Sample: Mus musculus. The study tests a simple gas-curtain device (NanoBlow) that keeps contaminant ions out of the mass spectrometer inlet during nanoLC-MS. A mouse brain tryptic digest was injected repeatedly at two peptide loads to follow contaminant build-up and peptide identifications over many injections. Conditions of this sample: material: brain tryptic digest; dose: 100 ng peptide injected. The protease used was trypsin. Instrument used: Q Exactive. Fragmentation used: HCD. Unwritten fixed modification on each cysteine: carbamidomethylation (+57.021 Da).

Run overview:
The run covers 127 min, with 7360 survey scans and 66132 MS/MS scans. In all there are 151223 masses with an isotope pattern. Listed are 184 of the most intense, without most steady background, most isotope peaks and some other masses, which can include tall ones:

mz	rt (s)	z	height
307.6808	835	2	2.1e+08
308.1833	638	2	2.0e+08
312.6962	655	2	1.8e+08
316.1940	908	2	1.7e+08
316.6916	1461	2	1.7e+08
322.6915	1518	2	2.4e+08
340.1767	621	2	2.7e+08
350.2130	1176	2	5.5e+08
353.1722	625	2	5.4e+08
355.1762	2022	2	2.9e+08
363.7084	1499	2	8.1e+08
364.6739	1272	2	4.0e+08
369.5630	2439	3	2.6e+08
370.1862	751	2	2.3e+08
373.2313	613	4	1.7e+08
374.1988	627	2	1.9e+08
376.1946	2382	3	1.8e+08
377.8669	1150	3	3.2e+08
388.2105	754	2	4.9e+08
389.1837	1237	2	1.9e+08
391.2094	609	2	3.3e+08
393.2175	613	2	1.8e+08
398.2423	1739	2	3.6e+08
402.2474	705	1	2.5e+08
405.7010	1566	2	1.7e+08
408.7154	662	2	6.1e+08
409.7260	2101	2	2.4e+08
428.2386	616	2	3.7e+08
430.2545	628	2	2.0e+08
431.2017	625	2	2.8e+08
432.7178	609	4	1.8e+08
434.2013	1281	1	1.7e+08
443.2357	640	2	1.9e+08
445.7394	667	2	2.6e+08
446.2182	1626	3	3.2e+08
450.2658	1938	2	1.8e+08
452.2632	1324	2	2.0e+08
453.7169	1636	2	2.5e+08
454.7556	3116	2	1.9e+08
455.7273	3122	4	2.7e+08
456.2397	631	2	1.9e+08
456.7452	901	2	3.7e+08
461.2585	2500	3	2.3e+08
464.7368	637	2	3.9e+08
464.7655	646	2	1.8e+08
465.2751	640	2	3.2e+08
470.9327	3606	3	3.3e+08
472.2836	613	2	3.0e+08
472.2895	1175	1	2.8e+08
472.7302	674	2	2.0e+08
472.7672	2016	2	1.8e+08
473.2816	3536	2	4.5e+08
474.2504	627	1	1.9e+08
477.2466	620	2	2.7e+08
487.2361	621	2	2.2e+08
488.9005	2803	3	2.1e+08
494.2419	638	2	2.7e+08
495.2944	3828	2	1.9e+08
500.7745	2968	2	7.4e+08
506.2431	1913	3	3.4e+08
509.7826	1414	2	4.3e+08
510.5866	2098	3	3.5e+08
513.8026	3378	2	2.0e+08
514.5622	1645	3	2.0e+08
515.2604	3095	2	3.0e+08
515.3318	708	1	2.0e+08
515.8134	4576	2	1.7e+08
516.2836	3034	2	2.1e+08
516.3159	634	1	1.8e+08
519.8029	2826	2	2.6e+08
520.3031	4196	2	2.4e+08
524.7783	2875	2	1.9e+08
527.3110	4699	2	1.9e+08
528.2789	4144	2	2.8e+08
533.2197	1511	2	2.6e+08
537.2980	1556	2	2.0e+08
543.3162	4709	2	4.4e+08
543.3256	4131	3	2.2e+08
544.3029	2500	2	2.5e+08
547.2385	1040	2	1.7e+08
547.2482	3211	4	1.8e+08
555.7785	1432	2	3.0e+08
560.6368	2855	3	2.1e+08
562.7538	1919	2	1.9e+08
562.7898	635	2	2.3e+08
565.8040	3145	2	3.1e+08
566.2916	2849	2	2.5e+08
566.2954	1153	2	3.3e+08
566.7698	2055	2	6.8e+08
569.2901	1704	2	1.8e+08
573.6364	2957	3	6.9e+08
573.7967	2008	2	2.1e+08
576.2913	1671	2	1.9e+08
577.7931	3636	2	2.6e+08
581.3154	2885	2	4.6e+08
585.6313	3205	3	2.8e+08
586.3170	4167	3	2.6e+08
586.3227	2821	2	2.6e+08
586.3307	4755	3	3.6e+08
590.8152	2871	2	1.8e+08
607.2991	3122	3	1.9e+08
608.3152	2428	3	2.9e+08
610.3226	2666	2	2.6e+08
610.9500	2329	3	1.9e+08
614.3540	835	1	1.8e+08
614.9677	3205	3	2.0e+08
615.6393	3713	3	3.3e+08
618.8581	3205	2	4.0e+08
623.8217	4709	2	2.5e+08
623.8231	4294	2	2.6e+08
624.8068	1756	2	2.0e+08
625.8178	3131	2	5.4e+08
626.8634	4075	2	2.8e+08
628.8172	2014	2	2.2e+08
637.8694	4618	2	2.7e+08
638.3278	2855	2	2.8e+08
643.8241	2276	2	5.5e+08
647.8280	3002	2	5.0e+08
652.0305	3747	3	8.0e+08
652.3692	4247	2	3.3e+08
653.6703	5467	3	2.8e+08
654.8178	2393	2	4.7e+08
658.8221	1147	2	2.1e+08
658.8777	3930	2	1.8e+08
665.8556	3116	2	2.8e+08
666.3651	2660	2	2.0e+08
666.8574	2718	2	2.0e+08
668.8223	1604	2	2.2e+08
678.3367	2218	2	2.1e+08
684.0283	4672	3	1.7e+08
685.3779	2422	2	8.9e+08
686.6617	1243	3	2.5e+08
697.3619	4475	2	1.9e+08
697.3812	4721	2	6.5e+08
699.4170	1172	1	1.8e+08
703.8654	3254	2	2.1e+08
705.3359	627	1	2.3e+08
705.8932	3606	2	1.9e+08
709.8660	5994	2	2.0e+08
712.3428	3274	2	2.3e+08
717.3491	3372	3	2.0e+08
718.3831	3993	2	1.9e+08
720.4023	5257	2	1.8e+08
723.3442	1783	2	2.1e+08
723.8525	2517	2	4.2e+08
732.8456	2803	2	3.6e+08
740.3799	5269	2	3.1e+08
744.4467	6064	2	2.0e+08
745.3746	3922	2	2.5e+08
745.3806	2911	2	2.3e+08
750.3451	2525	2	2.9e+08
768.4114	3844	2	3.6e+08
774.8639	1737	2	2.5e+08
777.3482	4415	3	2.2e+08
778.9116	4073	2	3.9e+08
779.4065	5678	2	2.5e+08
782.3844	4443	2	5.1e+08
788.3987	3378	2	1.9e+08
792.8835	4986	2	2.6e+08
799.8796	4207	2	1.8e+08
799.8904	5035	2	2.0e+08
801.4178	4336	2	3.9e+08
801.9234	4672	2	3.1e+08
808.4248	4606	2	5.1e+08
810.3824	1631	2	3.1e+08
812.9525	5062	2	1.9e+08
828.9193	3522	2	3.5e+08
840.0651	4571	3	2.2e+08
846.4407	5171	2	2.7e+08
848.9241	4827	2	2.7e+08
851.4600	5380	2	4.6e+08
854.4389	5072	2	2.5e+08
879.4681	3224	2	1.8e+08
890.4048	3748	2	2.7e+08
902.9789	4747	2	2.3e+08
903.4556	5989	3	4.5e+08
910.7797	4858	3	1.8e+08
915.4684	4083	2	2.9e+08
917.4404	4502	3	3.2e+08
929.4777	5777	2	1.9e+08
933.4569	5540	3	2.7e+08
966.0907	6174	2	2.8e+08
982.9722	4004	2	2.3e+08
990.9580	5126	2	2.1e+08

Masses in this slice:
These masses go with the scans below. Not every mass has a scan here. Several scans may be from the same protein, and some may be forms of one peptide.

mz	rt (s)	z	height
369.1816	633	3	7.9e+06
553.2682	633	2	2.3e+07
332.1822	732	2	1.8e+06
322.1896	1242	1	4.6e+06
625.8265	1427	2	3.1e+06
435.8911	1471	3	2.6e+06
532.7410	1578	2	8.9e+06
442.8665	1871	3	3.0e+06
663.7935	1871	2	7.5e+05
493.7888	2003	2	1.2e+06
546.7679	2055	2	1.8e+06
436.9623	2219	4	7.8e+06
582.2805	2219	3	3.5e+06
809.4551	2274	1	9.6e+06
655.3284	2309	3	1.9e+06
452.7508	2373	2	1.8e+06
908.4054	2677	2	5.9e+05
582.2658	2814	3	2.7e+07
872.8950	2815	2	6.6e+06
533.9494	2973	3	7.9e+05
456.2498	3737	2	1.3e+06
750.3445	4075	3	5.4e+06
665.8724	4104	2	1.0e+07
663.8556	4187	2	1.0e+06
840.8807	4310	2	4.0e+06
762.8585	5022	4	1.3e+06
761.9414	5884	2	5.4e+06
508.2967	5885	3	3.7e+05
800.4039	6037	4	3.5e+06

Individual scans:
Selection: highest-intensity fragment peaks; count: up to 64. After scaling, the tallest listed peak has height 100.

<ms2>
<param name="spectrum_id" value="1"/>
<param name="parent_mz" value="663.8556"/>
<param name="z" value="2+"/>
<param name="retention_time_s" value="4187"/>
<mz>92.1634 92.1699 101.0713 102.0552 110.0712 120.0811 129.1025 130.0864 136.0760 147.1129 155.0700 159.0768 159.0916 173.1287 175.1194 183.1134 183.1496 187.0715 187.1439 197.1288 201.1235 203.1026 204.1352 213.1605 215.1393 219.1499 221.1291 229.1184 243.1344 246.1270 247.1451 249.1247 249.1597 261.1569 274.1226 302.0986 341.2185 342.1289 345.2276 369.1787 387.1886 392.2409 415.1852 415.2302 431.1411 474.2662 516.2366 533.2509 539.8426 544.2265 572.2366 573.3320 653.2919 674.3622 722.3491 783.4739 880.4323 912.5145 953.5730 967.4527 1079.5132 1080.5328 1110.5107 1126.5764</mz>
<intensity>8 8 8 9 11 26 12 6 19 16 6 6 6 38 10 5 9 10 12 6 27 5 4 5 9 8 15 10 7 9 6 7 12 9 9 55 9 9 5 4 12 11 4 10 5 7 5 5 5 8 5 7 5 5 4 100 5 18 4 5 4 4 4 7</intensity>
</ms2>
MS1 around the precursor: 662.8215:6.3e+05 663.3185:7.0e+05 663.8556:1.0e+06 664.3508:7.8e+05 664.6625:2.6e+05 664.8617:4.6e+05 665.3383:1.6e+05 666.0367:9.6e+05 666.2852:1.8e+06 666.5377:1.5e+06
Putative IDs:
1. ADDLEPIVELGR (99%)
Source protein: Dual specificity mitogen-activated protein kinase kinase 6 (Map2k6, P70236)
Identified fragments: immonium E = 102.0552; a2 = 159.0768; y1 = 175.1194; b2 = 187.0715; b3 = 302.0986; y3 = 345.2276; a4 = 387.1886; y7^2 = 392.2409; b4 = 415.1852; y4 = 474.2662; b5 = 544.2265; y5 = 573.3320; y7 = 783.4739; y8 = 912.5145

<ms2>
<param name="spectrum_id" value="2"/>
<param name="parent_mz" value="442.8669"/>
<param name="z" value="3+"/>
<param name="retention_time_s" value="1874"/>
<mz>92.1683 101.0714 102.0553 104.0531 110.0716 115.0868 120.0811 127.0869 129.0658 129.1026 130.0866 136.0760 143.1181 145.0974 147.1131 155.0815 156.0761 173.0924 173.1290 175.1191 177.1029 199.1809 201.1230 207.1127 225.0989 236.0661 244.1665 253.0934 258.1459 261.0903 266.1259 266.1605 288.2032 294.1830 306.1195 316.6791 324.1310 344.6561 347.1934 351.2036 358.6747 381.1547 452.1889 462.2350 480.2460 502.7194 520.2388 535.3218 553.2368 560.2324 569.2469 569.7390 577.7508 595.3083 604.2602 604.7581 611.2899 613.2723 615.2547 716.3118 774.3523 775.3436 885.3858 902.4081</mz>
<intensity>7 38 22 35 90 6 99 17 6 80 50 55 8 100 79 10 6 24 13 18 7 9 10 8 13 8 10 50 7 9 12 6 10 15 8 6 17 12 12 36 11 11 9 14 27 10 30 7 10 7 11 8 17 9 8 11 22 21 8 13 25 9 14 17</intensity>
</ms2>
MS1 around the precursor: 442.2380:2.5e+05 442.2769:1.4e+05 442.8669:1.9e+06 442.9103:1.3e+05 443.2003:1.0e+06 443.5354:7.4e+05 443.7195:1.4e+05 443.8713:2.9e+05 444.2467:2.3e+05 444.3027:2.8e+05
Putative IDs:
1. TADHQYMEGFK (99%)
Source protein: Hsp90 co-chaperone Cdc37 (Cdc37, Q61081)
Identified fragments: immonium Q = 101.0714; immonium E = 102.0553; immonium M = 104.0531; immonium H = 110.0716; immonium F = 120.0811; y1-H2O = 129.1026; y1-NH3 = 130.0866; immonium Y = 136.0760; a2 = 145.0974; y1 = 147.1131; b2-H2O = 155.0815; b2 = 173.0924; internal-DH-CO = 225.0989; internal-DH = 253.0934; internal-ME = 261.0903; internal-HQ = 266.1259; y2 = 294.1830; internal-ADH = 324.1310; y3 = 351.2036; internal-DHQ = 381.1547; internal-ADHQ = 452.1889; y4-H2O = 462.2350; y4 = 480.2460; y8^2 = 520.2388; b5 = 553.2368; internal-HQYM = 560.2324; y9^2 = 577.7508; y10-H2O^2 = 604.2602; y10-NH3^2 = 604.7581; y5 = 611.2899; y10^2 = 613.2723; y6 = 774.3523; y7-NH3 = 885.3858; y7 = 902.4081

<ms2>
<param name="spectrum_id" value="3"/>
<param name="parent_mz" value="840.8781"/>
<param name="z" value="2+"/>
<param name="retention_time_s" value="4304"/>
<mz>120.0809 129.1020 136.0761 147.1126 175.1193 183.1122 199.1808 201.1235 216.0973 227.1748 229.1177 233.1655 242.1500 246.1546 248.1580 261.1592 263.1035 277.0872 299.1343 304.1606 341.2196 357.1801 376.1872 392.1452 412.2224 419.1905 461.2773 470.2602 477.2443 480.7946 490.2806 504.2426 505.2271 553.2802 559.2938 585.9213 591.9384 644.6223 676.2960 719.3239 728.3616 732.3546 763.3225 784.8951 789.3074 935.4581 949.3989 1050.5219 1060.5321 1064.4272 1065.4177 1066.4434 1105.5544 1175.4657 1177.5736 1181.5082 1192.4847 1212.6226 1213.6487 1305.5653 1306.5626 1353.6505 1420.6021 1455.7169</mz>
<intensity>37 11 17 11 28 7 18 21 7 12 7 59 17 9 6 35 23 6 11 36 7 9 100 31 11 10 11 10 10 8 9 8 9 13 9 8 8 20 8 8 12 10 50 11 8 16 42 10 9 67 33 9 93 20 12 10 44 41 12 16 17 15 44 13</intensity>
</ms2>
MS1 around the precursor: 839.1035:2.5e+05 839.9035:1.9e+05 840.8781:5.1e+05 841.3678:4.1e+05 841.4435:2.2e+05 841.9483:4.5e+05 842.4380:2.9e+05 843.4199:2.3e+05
Putative IDs:
1. IFDLQDWSQEDER (99%)
Source protein: Succinate--CoA ligase [ADP-forming] subunit beta, mitochondrial (Sucla2, Q9Z2I9)
Identified fragments: immonium F = 120.0809; y1 = 175.1193; internal-DL-CO = 201.1235; internal-SQ = 216.0973; internal-DL = 229.1177; a2 = 233.1655; internal-LQ = 242.1500; b2 = 261.1592; internal-FD = 263.1035; y2 = 304.1606; b3 = 376.1872; y3 = 419.1905; internal-FDLQ = 504.2426; y5 = 676.2960; b6 = 732.3546; y6 = 763.3225; y7 = 949.3989; y8 = 1064.4272; y9-NH3 = 1175.4657; y9 = 1192.4847; y10 = 1305.5653; y10 iso1 = 1306.5626; y11 = 1420.6021

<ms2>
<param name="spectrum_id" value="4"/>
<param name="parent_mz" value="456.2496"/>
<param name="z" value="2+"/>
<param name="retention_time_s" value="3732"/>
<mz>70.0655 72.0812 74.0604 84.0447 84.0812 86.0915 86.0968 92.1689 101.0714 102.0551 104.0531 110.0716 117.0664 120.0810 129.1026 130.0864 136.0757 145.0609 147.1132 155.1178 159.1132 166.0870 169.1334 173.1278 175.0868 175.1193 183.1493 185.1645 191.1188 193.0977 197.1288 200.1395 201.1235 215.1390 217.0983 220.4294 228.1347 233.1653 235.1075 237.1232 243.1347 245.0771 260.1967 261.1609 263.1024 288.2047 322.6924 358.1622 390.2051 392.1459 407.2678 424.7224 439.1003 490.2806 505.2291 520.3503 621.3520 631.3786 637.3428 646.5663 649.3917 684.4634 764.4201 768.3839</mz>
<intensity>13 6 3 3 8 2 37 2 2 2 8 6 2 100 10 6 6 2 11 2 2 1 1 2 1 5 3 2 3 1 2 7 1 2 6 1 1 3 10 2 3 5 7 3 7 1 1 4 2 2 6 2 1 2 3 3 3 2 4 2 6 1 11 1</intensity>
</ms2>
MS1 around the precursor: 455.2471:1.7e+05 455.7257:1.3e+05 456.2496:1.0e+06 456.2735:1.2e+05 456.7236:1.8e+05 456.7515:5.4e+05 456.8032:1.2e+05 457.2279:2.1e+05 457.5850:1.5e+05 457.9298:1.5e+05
Putative IDs:
1. FDEIFLK (99%)
Source protein: Epidermal growth factor receptor substrate 15-like 1 (Eps15l1, Q60902)
Identified fragments: immonium E-H2O = 84.0447; immonium K-NH3 = 84.0812; immonium L/I = 86.0968; immonium E = 102.0551; immonium F = 120.0810; y1-H2O = 129.1026; y1-NH3 = 130.0864; y1 = 147.1132; internal-EI-CO = 215.1390; internal-IF-CO = 233.1653; a2 = 235.1075; internal-EI = 243.1347; internal-DE = 245.0771; y2 = 260.1967; internal-IF = 261.1609; b2 = 263.1024; internal-DEI = 358.1622; internal-EIF = 390.2051; b3 = 392.1459; y3 = 407.2678; b4 = 505.2291; y4 = 520.3503; y5-H2O = 631.3786; y5 = 649.3917; y6 = 764.4201

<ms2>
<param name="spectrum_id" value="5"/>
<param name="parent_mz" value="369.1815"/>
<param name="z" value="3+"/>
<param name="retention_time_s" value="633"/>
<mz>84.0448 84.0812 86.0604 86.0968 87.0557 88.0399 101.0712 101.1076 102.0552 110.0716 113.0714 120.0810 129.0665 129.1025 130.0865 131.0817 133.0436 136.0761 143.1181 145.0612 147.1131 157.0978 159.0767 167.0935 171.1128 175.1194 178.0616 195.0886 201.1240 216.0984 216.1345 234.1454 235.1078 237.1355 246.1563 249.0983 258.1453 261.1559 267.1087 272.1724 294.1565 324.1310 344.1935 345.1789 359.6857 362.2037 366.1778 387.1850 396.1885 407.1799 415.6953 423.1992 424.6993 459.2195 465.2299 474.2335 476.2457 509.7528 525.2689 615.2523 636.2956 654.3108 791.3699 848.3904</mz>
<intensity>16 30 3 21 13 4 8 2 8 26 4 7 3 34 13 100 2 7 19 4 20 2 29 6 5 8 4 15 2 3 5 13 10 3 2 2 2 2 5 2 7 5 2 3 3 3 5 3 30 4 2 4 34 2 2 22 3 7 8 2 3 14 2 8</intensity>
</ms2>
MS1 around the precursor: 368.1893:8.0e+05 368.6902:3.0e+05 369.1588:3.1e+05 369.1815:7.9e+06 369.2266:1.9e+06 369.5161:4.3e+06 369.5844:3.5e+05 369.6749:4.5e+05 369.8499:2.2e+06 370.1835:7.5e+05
Putative IDs:
1. SAVGHEYQSK (99%)
Source protein: Src substrate cortactin (Cttn, Q60598)
Identified fragments: immonium E-H2O = 84.0448; immonium K-NH3 = 84.0812; immonium Q = 101.0712; immonium K = 101.1076; immonium E = 102.0552; immonium H = 110.0716; y1-H2O = 129.1025; y1-NH3 = 130.0865; a2 = 131.0817; immonium Y = 136.0761; internal-AV-CO = 143.1181; y1 = 147.1131; internal-VG = 157.0978; b2 = 159.0767; internal-GH-CO = 167.0935; internal-AV = 171.1128; internal-GH = 195.0886; internal-QS = 216.0984; y2-H2O = 216.1345; y2 = 234.1454; internal-HE-H2O = 249.0983; b3 = 258.1453; internal-HE = 267.1087; internal-VGH = 294.1565; internal-GHE = 324.1310; y3-H2O = 344.1935; y3-NH3 = 345.1789; y3 = 362.2037; y6-H2O^2 = 387.1850; y6^2 = 396.1885; y7-H2O^2 = 415.6953; internal-VGHE = 423.1992; y7^2 = 424.6993; y8-H2O^2 = 465.2299; y8^2 = 474.2335; y9^2 = 509.7528; y4 = 525.2689; y5-H2O = 636.2956; y5 = 654.3108; y6 = 791.3699; y7 = 848.3904

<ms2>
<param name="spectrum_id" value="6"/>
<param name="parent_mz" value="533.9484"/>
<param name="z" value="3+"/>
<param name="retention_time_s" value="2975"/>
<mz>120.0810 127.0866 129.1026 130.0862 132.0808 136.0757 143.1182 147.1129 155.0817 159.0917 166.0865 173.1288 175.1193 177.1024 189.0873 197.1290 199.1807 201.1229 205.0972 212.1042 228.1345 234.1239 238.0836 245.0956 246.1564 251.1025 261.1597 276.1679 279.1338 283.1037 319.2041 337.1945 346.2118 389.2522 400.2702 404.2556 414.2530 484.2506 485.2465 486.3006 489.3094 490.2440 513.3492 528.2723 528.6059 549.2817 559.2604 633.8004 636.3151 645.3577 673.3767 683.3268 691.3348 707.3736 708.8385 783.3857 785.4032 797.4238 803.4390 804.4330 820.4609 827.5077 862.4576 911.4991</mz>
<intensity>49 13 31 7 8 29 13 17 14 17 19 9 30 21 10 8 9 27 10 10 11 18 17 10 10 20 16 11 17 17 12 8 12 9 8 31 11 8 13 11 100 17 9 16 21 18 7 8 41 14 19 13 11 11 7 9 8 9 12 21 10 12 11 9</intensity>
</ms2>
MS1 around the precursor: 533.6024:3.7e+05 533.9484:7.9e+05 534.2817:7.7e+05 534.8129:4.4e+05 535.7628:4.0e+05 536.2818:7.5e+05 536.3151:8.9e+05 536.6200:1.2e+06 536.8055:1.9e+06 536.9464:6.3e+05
Putative IDs:
1. WDRPQIMCIKPR (90%)
Source protein: Neurocan core protein (Ncan, P55066)
Identified fragments: immonium W = 159.0917; y1 = 175.1193; y5^2 = 337.1945; y3 = 400.2702; y4 = 513.3492; p-NH3^3 = 528.2723; p-NH3^3 iso1 = 528.6059; y5 = 673.3767; b5 = 683.3268; y11^2 = 707.3736; y6 = 804.4330

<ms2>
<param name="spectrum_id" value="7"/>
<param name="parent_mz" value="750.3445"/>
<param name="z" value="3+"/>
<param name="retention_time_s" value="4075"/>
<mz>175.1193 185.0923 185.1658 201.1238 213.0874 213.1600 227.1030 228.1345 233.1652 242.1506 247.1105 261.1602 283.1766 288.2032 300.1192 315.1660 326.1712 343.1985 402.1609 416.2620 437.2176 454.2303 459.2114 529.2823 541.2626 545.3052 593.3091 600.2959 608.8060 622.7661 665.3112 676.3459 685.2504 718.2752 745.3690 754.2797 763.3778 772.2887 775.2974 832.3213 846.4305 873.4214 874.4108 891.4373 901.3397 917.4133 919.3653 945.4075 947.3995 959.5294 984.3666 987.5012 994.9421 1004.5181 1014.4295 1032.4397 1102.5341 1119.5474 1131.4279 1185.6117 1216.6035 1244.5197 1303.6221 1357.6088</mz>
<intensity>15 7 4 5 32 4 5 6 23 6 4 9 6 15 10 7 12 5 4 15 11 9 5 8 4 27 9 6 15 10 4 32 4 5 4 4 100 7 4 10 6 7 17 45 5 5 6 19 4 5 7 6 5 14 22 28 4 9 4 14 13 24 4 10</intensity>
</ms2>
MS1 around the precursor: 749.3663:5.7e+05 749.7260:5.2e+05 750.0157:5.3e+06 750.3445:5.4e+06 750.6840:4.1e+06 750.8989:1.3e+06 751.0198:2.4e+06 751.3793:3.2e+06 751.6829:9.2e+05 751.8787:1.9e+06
Putative IDs:
1. IFCCHGGLSPDLQSMEQIR picked at isotope +1 (90%)
Source protein: Serine/threonine-protein phosphatase PP1-alpha catalytic subunit (Ppp1ca, P62137) (or a close relative)
Identified fragments: y1 = 175.1193; internal-SP = 185.0923; internal-LS = 201.1238; internal-PD = 213.0874; internal-GGL = 228.1345; a2 = 233.1652; internal-LQ = 242.1506; b2 = 261.1602; y2 = 288.2032; internal-SPD = 300.1192; internal-GGLS = 315.1660; internal-PDL = 326.1712; y3 = 416.2620; y7-H2O^2 = 437.2176; internal-PDLQ = 454.2303; internal-PDLQS = 541.2626; y4 = 545.3052; y10-NH3^2 = 600.2959; y10^2 = 608.8060; b11^2 = 622.7661; y5 = 676.3459; b5 = 718.2752; y6-H2O = 745.3690; y6 = 763.3778; b6 = 775.2974; b7 = 832.3213; y7-H2O = 873.4214; y7-NH3 = 874.4108; y7 = 891.4373; a8 = 917.4133; b8 = 945.4075; y8-NH3 = 987.5012; y8 = 1004.5181; b9-H2O = 1014.4295; b9 = 1032.4397; y9 = 1119.5474; y10 = 1216.6035; b11 = 1244.5197; y11 = 1303.6221; b12 = 1357.6088

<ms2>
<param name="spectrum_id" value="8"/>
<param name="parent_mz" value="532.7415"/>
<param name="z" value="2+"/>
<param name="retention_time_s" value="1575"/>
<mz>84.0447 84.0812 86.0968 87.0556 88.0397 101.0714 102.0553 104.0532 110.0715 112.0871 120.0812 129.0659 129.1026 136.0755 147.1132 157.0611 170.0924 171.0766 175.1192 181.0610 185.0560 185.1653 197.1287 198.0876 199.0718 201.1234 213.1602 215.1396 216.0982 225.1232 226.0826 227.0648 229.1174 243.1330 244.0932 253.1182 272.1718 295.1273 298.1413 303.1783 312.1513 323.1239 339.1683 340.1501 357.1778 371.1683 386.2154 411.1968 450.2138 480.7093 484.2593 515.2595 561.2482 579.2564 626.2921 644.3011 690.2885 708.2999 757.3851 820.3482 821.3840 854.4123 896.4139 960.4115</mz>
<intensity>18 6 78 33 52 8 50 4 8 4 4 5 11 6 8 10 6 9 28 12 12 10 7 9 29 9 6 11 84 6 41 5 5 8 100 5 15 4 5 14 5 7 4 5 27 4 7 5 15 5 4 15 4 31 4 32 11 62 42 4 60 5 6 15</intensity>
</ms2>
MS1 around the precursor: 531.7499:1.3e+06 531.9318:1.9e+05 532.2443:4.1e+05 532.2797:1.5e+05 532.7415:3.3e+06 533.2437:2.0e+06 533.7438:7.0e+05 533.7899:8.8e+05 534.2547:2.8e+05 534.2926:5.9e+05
Putative IDs:
1. NELEEM[+15.9949]QR (99%)
Source protein: Synaptosomal-associated protein 25 (Snap25, P60879)
Identified fragments: immonium E-H2O = 84.0447; immonium L/I = 86.0968; a1 = 87.0556; immonium Q = 101.0714; immonium E = 102.0553; immonium M = 104.0532; immonium R-NH3 = 112.0871; y1 = 175.1192; internal-EL-CO = 215.1396; a2 = 216.0982; internal-EL-H2O = 225.1232; b2-H2O = 226.0826; b2-NH3 = 227.0648; internal-EL = 243.1330; b2 = 244.0932; y2 = 303.1783; b3-H2O = 339.1683; b3-NH3 = 340.1501; b3 = 357.1778; y3-CH4SO = 386.2154; y6^2 = 411.1968; y3 = 450.2138; y4-CH4SO = 515.2595; y4-H2O = 561.2482; y4 = 579.2564; y5-CH4SO = 644.3011; y5-H2O = 690.2885; y5 = 708.2999; y6-CH4SO = 757.3851; y6 = 821.3840

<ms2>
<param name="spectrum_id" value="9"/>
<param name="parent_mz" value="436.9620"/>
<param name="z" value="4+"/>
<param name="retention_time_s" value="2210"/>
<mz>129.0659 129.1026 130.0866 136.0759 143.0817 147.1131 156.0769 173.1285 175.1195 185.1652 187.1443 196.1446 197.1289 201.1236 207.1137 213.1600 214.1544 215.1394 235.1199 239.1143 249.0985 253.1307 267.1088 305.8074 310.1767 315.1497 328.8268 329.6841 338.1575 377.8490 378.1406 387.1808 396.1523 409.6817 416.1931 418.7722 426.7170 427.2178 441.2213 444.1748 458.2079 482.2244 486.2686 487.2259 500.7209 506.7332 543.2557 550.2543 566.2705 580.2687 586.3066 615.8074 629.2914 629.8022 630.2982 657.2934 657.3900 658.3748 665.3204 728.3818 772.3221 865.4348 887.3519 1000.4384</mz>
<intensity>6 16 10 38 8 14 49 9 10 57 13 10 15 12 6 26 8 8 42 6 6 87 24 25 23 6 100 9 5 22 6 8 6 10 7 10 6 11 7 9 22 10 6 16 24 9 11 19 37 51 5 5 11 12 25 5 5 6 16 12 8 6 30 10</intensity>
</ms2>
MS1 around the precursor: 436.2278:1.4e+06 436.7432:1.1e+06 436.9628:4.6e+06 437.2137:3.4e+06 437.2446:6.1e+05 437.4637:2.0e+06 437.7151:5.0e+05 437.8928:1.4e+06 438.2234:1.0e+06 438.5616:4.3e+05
Putative IDs:
1. HEEHERPPFVAYPH (99%)
Source protein: Cytochrome c oxidase subunit 6A1, mitochondrial (Cox6a1, P43024)
Identified fragments: immonium Y = 136.0759; y1 = 156.0769; y2-H2O = 235.1199; a2 = 239.1143; b2-H2O = 249.0985; y2 = 253.1307; b2 = 267.1088; b7^3 = 305.8074; b8^3 = 338.1575; b3-H2O = 378.1406; b9^3 = 387.1808; b3 = 396.1523; b6^2 = 409.6817; y3 = 416.1931; b7^2 = 458.2079; y4 = 487.2259; b8^2 = 506.7332; b9^2 = 580.2687; b10^2 = 629.8022; b11^2 = 665.3204

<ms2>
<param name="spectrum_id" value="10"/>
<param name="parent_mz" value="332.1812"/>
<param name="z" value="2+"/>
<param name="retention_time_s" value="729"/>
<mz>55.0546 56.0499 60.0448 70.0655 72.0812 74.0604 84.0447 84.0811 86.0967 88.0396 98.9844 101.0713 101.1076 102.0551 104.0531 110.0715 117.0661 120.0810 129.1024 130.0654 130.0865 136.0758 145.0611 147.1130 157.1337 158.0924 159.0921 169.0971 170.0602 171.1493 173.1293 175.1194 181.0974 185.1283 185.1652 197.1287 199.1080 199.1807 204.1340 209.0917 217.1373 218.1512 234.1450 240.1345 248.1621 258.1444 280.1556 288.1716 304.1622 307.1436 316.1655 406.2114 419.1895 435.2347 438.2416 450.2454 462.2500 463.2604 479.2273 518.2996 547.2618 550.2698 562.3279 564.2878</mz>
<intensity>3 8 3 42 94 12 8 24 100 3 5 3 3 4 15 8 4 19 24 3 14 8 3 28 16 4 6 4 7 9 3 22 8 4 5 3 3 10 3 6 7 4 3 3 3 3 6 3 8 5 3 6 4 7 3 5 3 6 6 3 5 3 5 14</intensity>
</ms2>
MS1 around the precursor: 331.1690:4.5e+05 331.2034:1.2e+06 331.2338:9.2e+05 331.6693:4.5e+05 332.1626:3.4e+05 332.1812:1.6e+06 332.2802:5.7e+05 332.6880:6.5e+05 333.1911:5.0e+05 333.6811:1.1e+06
Putative IDs:
1. ALMGSGK (60%)
2. AIMGSGK (25%)
3. another sequence or form (15%)
Mass alone cannot separate the I and L versions.
Source protein: a variant or close relative of Rap1 GTPase-GDP dissociation stimulator 1 (Rap1gds1, E9Q912)
Identified fragments (first sequence): immonium S = 60.0448; immonium K-NH3 = 84.0811; immonium L/I = 86.0967; immonium K = 101.1076; immonium M = 104.0531; y1-H2O = 129.1024; y1-NH3 = 130.0865; y1 = 147.1130; a2 = 157.1337; b2 = 185.1283; y2 = 204.1340; a3 = 288.1716; b3 = 316.1655; y5 = 479.2273

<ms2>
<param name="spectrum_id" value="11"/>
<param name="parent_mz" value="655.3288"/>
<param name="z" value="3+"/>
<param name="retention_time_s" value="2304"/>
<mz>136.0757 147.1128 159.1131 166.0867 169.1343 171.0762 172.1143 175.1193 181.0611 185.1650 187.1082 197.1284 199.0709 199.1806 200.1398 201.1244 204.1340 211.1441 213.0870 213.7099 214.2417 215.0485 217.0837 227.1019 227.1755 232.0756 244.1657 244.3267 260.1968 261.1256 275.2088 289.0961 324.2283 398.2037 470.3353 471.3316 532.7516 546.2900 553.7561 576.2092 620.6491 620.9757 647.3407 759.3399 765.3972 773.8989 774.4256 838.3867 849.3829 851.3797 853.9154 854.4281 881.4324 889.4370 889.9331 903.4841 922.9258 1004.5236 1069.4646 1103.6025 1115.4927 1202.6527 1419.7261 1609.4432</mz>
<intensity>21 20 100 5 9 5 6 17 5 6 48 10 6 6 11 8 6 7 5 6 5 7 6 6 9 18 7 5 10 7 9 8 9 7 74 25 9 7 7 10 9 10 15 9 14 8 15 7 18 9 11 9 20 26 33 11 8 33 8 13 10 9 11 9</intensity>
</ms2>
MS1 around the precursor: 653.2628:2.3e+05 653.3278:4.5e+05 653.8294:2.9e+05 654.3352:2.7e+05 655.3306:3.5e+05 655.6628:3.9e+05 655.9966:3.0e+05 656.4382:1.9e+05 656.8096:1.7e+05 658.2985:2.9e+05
Putative IDs:
1. SVACQTDVVTESTDPVKK (99%)
Source protein: Cortactin-binding protein 2 (Cttnbp2, B9EJA2)
Identified fragments: y1 = 147.1128; a2 = 159.1131; b2 = 187.1082; y2 = 275.2088; y4 = 471.3316; y14-NH3^2 = 765.3972; y14^2 = 773.8989; y7 = 774.4256; y15^2 = 853.9154; y16^2 = 889.4370; y16^2 iso1 = 889.9331; y8 = 903.4841; y9 = 1004.5236; y10 = 1103.6025; y11 = 1202.6527

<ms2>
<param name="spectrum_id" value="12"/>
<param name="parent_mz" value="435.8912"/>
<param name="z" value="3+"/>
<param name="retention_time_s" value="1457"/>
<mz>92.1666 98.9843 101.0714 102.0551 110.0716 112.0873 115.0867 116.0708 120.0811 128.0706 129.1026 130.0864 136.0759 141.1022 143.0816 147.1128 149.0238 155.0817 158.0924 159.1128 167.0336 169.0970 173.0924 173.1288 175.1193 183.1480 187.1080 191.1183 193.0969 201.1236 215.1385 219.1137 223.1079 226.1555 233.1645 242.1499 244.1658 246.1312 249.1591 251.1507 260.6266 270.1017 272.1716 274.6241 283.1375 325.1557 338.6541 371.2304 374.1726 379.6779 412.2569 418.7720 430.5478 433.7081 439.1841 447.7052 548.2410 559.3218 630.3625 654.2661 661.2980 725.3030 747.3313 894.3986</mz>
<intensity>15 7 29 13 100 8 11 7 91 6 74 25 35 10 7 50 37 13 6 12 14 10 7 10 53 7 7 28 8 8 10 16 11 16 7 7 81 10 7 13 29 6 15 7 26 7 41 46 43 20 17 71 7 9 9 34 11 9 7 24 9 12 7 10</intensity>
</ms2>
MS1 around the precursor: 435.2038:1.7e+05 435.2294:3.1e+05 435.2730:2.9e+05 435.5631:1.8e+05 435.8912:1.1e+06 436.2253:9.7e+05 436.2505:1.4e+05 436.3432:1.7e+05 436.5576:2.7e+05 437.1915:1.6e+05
Putative IDs:
1. HLCHQAFPAPK (99%)
Source protein: Atlastin-1 (Atl1, Q8BH66)
Identified fragments: immonium Q = 101.0714; immonium H = 110.0716; immonium F = 120.0811; y1-H2O = 129.1026; y1-NH3 = 130.0864; internal-PA-CO = 141.1022; y1 = 147.1128; internal-PA = 169.0970; internal-AF-CO = 191.1183; internal-AF = 219.1137; y2-H2O = 226.1555; y2 = 244.1658; b2 = 251.1507; b4^2 = 274.6241; b5^2 = 338.6541; b6^2 = 374.1726; y4 = 412.2569; b7^2 = 447.7052; b4 = 548.2410; y5 = 559.3218; y6 = 630.3625; b6 = 747.3313; b7 = 894.3986

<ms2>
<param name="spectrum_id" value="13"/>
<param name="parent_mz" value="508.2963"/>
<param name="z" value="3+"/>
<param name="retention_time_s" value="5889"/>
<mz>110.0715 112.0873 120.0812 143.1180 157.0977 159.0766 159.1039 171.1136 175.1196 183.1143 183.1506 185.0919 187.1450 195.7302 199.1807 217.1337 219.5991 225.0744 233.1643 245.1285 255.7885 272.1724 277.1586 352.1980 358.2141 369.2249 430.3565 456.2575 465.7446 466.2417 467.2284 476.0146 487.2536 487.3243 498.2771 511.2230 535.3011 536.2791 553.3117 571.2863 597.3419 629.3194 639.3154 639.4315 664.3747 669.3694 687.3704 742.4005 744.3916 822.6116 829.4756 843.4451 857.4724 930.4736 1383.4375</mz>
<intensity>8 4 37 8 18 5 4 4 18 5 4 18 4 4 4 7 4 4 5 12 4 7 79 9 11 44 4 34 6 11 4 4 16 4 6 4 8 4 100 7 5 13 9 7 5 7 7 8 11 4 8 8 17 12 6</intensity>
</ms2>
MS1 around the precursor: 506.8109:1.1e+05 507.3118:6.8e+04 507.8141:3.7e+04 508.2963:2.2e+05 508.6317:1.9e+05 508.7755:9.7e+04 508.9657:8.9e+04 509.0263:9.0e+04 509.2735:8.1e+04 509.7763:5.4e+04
Putative IDs:
1. IPFLESLGLPSPPR (98%)
Source protein: Anion exchange protein (Slc4a4, E9Q8N8)
Identified fragments: immonium R-NH3 = 112.0873; immonium F = 120.0812; internal-PS-CO = 157.0977; y1 = 175.1196; a2 = 183.1506; internal-PS = 185.0919; internal-PF-CO = 217.1337; internal-PF = 245.1285; y2 = 272.1724; y5^2 = 277.1586; y3-NH3 = 352.1980; b3 = 358.2141; y3 = 369.2249; y4 = 456.2575; internal-PFLE = 487.2536; y5-H2O = 535.3011; y5-NH3 = 536.2791; y5 = 553.3117; b6-H2O = 669.3694; b6 = 687.3704; b8 = 857.4724
Probably mixed in: LGNTQGIISAFSTIMSVHR [z=4] - b2 = 171.1136; y4 = 498.2771; b6 = 571.2863; y5 = 629.3194; y6 = 742.4005

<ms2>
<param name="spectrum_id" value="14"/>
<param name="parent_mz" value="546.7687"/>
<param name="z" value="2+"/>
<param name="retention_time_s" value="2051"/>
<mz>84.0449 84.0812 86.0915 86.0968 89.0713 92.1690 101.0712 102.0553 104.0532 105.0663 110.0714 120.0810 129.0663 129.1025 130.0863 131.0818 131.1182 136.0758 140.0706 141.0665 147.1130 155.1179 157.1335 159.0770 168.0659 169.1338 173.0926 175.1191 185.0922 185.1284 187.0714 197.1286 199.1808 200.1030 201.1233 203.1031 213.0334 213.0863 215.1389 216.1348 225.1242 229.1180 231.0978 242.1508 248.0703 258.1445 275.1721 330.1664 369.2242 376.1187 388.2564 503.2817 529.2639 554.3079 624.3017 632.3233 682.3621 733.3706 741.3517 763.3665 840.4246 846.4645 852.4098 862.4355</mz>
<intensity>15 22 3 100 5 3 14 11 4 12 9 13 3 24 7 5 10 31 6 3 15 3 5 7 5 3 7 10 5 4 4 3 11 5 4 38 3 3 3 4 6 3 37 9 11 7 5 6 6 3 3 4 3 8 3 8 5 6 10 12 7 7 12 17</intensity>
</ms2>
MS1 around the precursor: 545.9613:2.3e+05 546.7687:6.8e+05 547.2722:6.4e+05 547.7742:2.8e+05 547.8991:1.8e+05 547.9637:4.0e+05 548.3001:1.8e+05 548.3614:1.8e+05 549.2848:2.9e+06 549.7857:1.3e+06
Putative IDs:
1. TEVMEDLQK (99%)
Source protein: Serine/threonine-protein kinase SIK3 (Sik3, Q6P4S6)
Identified fragments: immonium E-H2O = 84.0449; immonium K-NH3 = 84.0812; immonium L/I = 86.0968; immonium Q = 101.0712; immonium E = 102.0553; immonium M = 104.0532; y1-H2O = 129.1025; y1-NH3 = 130.0863; y1 = 147.1130; internal-EV-CO = 201.1233; a2 = 203.1031; b2-H2O = 213.0863; internal-EV = 229.1180; b2 = 231.0978; internal-LQ = 242.1508; y2-NH3 = 258.1445; y2 = 275.1721; b3 = 330.1664; internal-MED = 376.1187; y3 = 388.2564; y4 = 503.2817; y5 = 632.3233; y6 = 763.3665; y7 = 862.4355

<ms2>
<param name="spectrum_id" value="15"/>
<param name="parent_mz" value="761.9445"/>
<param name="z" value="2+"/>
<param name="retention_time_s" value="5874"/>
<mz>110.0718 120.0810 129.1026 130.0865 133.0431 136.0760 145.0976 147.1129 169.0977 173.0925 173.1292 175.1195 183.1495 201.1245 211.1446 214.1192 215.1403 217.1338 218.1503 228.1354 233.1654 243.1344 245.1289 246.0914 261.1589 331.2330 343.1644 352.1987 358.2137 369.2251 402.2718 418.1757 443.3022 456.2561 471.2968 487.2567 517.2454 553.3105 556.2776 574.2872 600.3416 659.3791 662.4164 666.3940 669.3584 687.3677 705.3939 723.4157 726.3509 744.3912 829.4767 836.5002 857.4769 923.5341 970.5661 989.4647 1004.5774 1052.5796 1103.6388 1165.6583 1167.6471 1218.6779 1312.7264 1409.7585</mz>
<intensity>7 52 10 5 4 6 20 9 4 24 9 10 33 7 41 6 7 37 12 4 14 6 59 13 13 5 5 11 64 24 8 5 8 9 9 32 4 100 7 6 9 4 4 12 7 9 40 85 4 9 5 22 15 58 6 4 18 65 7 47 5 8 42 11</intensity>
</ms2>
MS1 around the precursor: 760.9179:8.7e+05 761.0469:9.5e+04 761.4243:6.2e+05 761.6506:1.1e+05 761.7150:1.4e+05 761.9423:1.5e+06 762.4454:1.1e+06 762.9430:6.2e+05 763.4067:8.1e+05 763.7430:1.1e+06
The same neutral mass as scan 13, at another charge and at about the same time. Shared peaks include that scan's b3, b6, b8, y1, y3, y4 and y5.
Putative IDs:
1. IPFLESLGLPSPPR (99%)
Source protein: Anion exchange protein (Slc4a4, E9Q8N8)
Identified fragments: immonium F = 120.0810; internal-SL-CO = 173.1292; y1 = 175.1195; a2 = 183.1495; internal-SL = 201.1245; b2 = 211.1446; internal-LE-CO = 215.1403; internal-PF-CO = 217.1338; internal-FL-CO = 233.1654; internal-LE = 243.1344; internal-PF = 245.1289; internal-FL = 261.1589; y3-NH3 = 352.1987; b3 = 358.2137; y3 = 369.2251; a4 = 443.3022; y4 = 456.2561; b4 = 471.2968; internal-PFLE = 487.2567; y5 = 553.3105; internal-PFLES = 574.2872; b5 = 600.3416; a6 = 659.3791; y6 = 666.3940; b6-H2O = 669.3584; b6 = 687.3677; y13^2 = 705.3939; y7 = 723.4157; y8 = 836.5002; b8 = 857.4769; y9 = 923.5341; b9 = 970.5661; y10 = 1052.5796; y11 = 1165.6583; y12 = 1312.7264
Probably mixed in: TAMNVNDLFLAIAK [z=2] - y1 = 147.1129; b2 = 173.0925; y2 = 218.1503; y3 = 331.2330; y4 = 402.2718; b4 = 418.1757; b5 = 517.2454; y9 = 1004.5774

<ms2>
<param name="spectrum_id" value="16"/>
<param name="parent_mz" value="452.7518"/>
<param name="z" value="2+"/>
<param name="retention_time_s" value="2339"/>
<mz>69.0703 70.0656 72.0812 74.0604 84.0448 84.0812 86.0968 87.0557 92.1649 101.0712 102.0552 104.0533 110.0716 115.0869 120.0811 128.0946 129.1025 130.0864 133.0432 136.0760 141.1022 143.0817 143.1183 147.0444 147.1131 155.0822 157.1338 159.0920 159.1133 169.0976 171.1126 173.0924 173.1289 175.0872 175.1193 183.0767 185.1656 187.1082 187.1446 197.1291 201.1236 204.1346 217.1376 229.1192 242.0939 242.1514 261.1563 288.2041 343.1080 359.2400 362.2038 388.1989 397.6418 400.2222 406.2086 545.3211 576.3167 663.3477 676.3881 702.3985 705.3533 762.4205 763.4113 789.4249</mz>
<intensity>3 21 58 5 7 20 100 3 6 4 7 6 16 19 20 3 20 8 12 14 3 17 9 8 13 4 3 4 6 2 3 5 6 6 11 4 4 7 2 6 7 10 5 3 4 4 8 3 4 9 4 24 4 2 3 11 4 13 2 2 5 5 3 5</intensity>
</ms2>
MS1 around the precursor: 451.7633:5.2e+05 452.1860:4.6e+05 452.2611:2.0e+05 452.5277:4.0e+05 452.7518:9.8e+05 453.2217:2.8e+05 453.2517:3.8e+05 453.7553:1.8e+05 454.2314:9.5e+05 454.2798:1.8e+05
Putative IDs:
1. LGASARSSR (60%)
2. another sequence or form (40%)
Source protein: Succinyl-CoA:3-ketoacid coenzyme A transferase 1, mitochondrial (Oxct1, Q9D0K2), if the peptide is right
Identified fragments: immonium L/I = 86.0968; a2 = 143.1183; b2 = 171.1126; y1 = 175.1193; b3 = 242.1514; b5 = 400.2222; y5 = 576.3167; y6 = 663.3477

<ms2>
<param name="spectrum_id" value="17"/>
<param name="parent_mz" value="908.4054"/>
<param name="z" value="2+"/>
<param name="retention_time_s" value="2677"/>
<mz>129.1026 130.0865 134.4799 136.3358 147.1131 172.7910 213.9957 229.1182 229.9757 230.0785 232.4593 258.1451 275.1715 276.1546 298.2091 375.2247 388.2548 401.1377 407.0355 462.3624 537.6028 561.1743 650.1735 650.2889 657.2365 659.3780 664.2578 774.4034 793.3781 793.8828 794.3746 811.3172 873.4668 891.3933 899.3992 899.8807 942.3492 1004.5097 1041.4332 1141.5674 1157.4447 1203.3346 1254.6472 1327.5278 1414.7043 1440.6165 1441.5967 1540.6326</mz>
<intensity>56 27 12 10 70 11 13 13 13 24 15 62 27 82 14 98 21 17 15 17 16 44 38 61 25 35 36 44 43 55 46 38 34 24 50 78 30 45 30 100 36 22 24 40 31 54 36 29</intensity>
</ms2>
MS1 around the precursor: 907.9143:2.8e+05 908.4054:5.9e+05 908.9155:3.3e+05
Putative IDs:
1. NDGNCIHMVDNGIVEK picked at isotope +1 (90%)
Source protein: Rap1 GTPase-GDP dissociation stimulator 1 (Rap1gds1, E9Q912)
Identified fragments: y1-H2O = 129.1026; y1-NH3 = 130.0865; y1 = 147.1131; internal-VE = 229.1182; b2 = 230.0785; y2-H2O = 258.1451; y2 = 276.1546; y3 = 375.2247; b4 = 401.1377; b5 = 561.1743; b6-NH3 = 657.2365; y6 = 659.3780; b12^2 = 664.2578; y7 = 774.4034; y14^2 = 793.3781; y14^2 iso1 = 793.8828; b7 = 811.3172; y8 = 873.4668; p-NH3^2 = 899.3992; b8 = 942.3492; y9 = 1004.5097; b9 = 1041.4332; y10 = 1141.5674; y11 = 1254.6472; b12 = 1327.5278; y12 = 1414.7043; b13 = 1440.6165

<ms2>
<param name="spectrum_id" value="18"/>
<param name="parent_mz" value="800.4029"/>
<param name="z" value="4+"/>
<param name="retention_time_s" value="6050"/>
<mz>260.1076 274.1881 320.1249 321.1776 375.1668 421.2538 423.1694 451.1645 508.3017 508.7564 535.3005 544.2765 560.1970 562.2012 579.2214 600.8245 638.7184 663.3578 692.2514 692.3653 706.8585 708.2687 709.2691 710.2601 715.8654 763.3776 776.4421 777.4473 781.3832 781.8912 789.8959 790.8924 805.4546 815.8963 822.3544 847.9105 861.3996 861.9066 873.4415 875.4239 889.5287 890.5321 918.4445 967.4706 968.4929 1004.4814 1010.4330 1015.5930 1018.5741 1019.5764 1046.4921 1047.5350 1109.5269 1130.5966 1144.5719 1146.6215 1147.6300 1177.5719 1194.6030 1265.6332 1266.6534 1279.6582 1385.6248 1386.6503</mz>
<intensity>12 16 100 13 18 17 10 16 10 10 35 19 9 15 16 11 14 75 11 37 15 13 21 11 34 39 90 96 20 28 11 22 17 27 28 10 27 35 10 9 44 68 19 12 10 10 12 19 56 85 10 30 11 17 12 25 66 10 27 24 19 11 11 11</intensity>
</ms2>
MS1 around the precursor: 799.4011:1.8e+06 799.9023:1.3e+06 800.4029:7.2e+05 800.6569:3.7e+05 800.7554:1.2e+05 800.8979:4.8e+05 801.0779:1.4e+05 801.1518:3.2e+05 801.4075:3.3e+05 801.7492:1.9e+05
Putative IDs:
1. LLGIHCHNAALTEMCLVAFGNLAELESSK (90%)
Source protein: Rap1 GTPase-GDP dissociation stimulator 1 (Rap1gds1, E9Q912)
Identified fragments: y3 = 321.1776; b9^2 = 508.7564; b10^2 = 544.2765; b11^2 = 600.8245; b13-H2O^2 = 706.8585; b13^2 = 715.8654; y7 = 763.3776; b14^2 = 781.3832; b14^2 iso1 = 781.8912; b15^2 = 861.3996; b15^2 iso1 = 861.9066; b17^2 = 967.4706; y10 = 1047.5350; y11-NH3 = 1177.5719; y11 = 1194.6030; y12 = 1265.6332
Probably mixed in: FGDMQEIIQNFVR [z=2] - y2 = 274.1881; b3 = 320.1249; y3 = 421.2538; b4 = 451.1645; y4 = 535.3005; b5 = 579.2214; y5 = 663.3578; b6 = 708.2687; y6 = 776.4421; y7 = 889.5287; y8 = 1018.5741; y9 = 1146.6215

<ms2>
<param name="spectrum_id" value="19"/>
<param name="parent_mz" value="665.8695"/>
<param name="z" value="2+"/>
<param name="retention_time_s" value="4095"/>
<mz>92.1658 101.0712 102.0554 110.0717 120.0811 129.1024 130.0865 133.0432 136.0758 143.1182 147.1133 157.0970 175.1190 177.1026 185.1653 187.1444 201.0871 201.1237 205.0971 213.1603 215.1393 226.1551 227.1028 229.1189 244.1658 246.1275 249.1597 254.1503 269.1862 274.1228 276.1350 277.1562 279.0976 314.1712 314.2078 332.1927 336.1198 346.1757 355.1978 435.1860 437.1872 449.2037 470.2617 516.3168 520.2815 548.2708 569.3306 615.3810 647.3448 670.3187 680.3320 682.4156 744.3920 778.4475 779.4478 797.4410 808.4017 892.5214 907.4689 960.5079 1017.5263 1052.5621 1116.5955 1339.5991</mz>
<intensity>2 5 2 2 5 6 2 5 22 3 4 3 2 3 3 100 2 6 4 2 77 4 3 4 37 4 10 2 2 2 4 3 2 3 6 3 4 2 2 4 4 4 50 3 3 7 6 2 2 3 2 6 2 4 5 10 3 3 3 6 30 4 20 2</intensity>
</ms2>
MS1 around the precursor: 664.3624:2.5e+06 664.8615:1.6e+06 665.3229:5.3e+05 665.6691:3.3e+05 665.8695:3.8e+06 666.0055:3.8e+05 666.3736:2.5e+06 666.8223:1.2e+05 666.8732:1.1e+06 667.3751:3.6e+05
Putative IDs:
1. TLVGYDLVPEPK (99%)
Source protein: Cytochrome c oxidase subunit 5A, mitochondrial (Cox5a, P12787)
Identified fragments: immonium E = 102.0554; y1-H2O = 129.1024; y1-NH3 = 130.0865; immonium Y = 136.0758; y1 = 147.1133; internal-VG = 157.0970; internal-LV-CO = 185.1653; a2 = 187.1444; internal-DL-CO = 201.1237; internal-LV = 213.1603; b2 = 215.1393; y2-H2O = 226.1551; internal-PE = 227.1028; internal-DL = 229.1189; y2 = 244.1658; internal-YD = 279.0976; b3 = 314.2078; internal-GYD = 336.1198; y3-H2O = 355.1978; internal-VGYD = 435.1860; internal-GYDL = 449.2037; y4 = 470.2617; y5 = 569.3306; y6 = 682.4156; b7-H2O = 744.3920; y7 = 797.4410; y8 = 960.5079; y9 = 1017.5263; y10 = 1116.5955

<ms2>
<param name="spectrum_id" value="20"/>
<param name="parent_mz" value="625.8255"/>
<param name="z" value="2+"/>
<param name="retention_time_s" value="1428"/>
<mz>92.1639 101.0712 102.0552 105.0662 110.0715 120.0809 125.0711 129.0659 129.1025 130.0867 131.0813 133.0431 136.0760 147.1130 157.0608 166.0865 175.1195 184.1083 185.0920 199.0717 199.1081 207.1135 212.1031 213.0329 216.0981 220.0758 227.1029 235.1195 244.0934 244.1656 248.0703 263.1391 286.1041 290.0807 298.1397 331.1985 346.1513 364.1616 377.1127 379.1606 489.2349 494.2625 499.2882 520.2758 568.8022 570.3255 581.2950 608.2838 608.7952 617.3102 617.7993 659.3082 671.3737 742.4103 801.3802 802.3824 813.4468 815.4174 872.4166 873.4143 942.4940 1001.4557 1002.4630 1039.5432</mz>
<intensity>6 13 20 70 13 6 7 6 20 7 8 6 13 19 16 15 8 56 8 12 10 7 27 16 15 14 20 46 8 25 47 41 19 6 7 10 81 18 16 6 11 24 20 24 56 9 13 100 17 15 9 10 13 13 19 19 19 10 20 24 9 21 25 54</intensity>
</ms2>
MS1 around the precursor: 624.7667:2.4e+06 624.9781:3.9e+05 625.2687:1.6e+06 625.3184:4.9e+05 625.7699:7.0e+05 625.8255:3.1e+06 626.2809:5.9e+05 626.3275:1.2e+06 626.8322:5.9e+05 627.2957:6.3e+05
Putative IDs:
1. NPPEAATAPASPK (99%)
Source protein: Neural cell adhesion molecule 1 (Ncam1, P13595)
Identified fragments: immonium E = 102.0552; y1-H2O = 129.1025; y1-NH3 = 130.0867; y1 = 147.1130; a2 = 184.1083; b2 = 212.1031; y2 = 244.1656; internal-PEA = 298.1397; y3 = 331.1985; y5 = 499.2882; y11^2 = 520.2758; y12^2 = 568.8022; y6 = 570.3255; p-NH3^2 = 617.3102; y7 = 671.3737; y8 = 742.4103; y9 = 813.4468; y10 = 942.4940; y11 = 1039.5432
Probably mixed in: SCEAGYSPSYK [z=2] - b2 = 248.0703; b3 = 377.1127; y4 = 494.2625; y5 = 581.2950; y7 = 801.3802; y8 = 872.4166; y9 = 1001.4557

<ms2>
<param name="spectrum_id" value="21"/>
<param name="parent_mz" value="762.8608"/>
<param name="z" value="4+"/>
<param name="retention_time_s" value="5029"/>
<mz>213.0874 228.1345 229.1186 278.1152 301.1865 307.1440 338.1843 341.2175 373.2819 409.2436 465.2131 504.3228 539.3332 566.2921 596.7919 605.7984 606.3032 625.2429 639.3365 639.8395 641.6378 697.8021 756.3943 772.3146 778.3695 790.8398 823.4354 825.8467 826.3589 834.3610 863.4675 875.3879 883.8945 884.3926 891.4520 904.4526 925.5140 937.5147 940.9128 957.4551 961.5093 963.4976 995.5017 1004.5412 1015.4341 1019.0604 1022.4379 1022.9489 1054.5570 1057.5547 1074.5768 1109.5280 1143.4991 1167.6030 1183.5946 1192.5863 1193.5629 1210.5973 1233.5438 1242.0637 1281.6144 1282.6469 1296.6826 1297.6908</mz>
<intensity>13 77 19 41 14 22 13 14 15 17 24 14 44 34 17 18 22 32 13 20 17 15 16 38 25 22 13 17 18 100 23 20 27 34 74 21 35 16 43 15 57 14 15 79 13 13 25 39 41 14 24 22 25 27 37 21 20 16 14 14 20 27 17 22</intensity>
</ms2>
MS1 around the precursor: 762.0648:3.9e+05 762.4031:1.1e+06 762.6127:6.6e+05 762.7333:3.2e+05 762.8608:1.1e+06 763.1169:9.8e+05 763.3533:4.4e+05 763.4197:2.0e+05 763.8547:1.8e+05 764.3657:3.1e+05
Putative IDs:
1. LDSLHPDLIYNVSWNHNGSLFCSACK picked at isotope +1 (60%)
2. LDSLHPDLIYN[+0.9840]VSWNHNGSLFCSACK (25%)
A deamidated peptide is hard to tell from a heavier isotope of the unmodified one.
Source protein: Coronin-1B (Coro1b, Q9WUM3)
Identified fragments (first sequence): b2 = 229.1186; y2 = 307.1440; internal-SLH = 338.1843; y4 = 465.2131; b5 = 566.2921; y5 = 625.2429; y12^2 = 697.8021; y6 = 772.3146; b7 = 778.3695; y13^2 = 790.8398; y14-NH3^2 = 825.8467; y14^2 = 834.3610; a8 = 863.4675; y15-NH3^2 = 875.3879; y15^2 = 883.8945; y15^2 iso1 = 884.3926; b8 = 891.4520; y16^2 = 940.9128; b9 = 1004.5412; y17^2 = 1022.4379; y10 = 1143.4991; b10 = 1167.6030

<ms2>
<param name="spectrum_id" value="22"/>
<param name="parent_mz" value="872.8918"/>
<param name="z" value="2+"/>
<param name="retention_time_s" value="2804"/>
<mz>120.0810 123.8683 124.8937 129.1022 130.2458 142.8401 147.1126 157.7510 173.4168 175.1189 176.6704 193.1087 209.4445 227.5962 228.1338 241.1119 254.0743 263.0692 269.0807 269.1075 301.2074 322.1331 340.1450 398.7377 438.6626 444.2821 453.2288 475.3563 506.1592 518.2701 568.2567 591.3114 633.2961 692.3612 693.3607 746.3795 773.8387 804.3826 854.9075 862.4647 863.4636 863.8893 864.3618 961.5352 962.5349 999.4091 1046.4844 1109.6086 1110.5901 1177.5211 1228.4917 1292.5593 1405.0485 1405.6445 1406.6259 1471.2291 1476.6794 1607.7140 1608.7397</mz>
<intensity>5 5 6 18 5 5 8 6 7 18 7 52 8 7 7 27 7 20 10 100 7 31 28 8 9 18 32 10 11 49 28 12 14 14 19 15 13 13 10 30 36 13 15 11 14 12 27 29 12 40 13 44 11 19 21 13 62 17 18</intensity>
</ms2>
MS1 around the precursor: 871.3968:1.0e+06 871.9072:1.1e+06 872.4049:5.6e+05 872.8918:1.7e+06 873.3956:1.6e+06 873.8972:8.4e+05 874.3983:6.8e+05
Putative IDs:
1. HMALDMGNEIDTQNR (99%)
Source protein: Synaptosomal-associated protein 25 (Snap25, P60879)
Identified fragments: y1 = 175.1189; a2 = 241.1119; b2 = 269.1075; b3-H2O = 322.1331; b3 = 340.1450; b4 = 453.2288; y4 = 518.2701; b5 = 568.2567; y5 = 633.2961; y6 = 746.3795; p-H2O^2 = 863.8893; b9 = 999.4091; y9 = 1046.4844; y10 = 1177.5211; y11 = 1292.5593; y12 = 1405.6445; y13 = 1476.6794; y14 = 1607.7140

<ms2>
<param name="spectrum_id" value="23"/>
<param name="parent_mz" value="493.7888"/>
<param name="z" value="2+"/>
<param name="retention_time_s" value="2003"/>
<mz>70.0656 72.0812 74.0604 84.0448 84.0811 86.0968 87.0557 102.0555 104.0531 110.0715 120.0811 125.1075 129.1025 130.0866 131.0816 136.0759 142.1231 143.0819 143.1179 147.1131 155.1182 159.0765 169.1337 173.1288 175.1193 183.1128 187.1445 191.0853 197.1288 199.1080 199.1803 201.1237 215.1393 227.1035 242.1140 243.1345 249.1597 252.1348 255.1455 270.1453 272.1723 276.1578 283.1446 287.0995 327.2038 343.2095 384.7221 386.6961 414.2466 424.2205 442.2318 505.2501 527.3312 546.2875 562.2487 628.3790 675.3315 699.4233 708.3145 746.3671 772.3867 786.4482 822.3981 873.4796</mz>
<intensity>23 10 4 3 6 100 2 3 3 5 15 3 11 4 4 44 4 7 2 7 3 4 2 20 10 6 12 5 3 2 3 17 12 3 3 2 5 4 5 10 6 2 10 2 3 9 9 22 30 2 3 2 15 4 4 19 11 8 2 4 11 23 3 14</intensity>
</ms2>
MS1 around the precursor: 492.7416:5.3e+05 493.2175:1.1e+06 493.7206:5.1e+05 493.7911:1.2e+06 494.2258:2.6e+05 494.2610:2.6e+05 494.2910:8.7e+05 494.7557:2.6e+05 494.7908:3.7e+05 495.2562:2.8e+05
Putative IDs:
1. LSSATIAAPR (99%)
Source protein: Neurocan core protein (Ncan, P55066)
Identified fragments: immonium P = 70.0656; immonium T = 74.0604; immonium L/I = 86.0968; internal-SA-CO = 131.0816; internal-AA = 143.0819; internal-SA = 159.0765; a2 = 173.1288; y1 = 175.1193; b2-H2O = 183.1128; internal-TI-CO = 187.1445; internal-TI-H2O = 197.1288; b2 = 201.1237; internal-TI = 215.1393; y2-NH3 = 255.1455; b3-H2O = 270.1453; y2 = 272.1723; y3 = 343.2095; y8-H2O^2 = 384.7221; y4 = 414.2466; b5-H2O = 442.2318; y5 = 527.3312; y6 = 628.3790; y8 = 786.4482; y9 = 873.4796

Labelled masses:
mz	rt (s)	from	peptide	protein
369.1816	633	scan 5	SAVGHEYQSK	Cttn
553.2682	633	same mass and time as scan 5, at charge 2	SAVGHEYQSK	Cttn
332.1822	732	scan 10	ALMGSGK (I or L uncertain)	a variant or close relative of Rap1gds1
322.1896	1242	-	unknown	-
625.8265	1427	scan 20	NPPEAATAPASPK	Ncam1
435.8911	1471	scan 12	HLCHQAFPAPK	Atl1
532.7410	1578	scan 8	NELEEM[+15.9949]QR	Snap25
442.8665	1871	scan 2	TADHQYMEGFK	Cdc37
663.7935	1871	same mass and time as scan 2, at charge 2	TADHQYMEGFK	Cdc37
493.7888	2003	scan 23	LSSATIAAPR	Ncan
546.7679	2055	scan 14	TEVMEDLQK	Sik3
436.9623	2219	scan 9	HEEHERPPFVAYPH	Cox6a1
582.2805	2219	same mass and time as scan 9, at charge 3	HEEHERPPFVAYPH	Cox6a1
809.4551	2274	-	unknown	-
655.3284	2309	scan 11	SVACQTDVVTESTDPVKK	Cttnbp2
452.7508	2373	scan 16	LGASARSSR (uncertain)	Oxct1, if the peptide is right
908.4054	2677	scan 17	NDGNCIHMVDNGIVEK picked at isotope +1	Rap1gds1
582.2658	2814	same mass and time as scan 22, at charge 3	HMALDMGNEIDTQNR	Snap25
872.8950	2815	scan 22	HMALDMGNEIDTQNR	Snap25
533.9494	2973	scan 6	WDRPQIMCIKPR	Ncan
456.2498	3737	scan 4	FDEIFLK	Eps15l1
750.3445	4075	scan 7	IFCCHGGLSPDLQSMEQIR picked at isotope +1	Ppp1ca (or a close relative)
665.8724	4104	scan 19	TLVGYDLVPEPK	Cox5a
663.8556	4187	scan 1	ADDLEPIVELGR	Map2k6
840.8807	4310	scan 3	IFDLQDWSQEDER	Sucla2
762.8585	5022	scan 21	LDSLHPDLIYNVSWNHNGSLFCSACK picked at isotope +1 (uncertain)	Coro1b
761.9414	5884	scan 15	IPFLESLGLPSPPR	Slc4a4
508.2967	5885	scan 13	IPFLESLGLPSPPR	Slc4a4
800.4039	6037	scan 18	LLGIHCHNAALTEMCLVAFGNLAELESSK	Rap1gds1

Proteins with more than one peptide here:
- Scans 6 and 23: 2 peptides of Neurocan core protein (Ncan, P55066). These scans cover residues 183-192 and 1216-1227 of its 1268 residues.
- Scans 8 and 22: 2 peptides of Synaptosomal-associated protein 25 (Snap25, P60879). These scans cover residues 9-16 and 162-176 of its 206 residues.
- Scans 10, 17 and 18: 3 peptides of Rap1 GTPase-GDP dissociation stimulator 1 (Rap1gds1, E9Q912) or of its close relatives.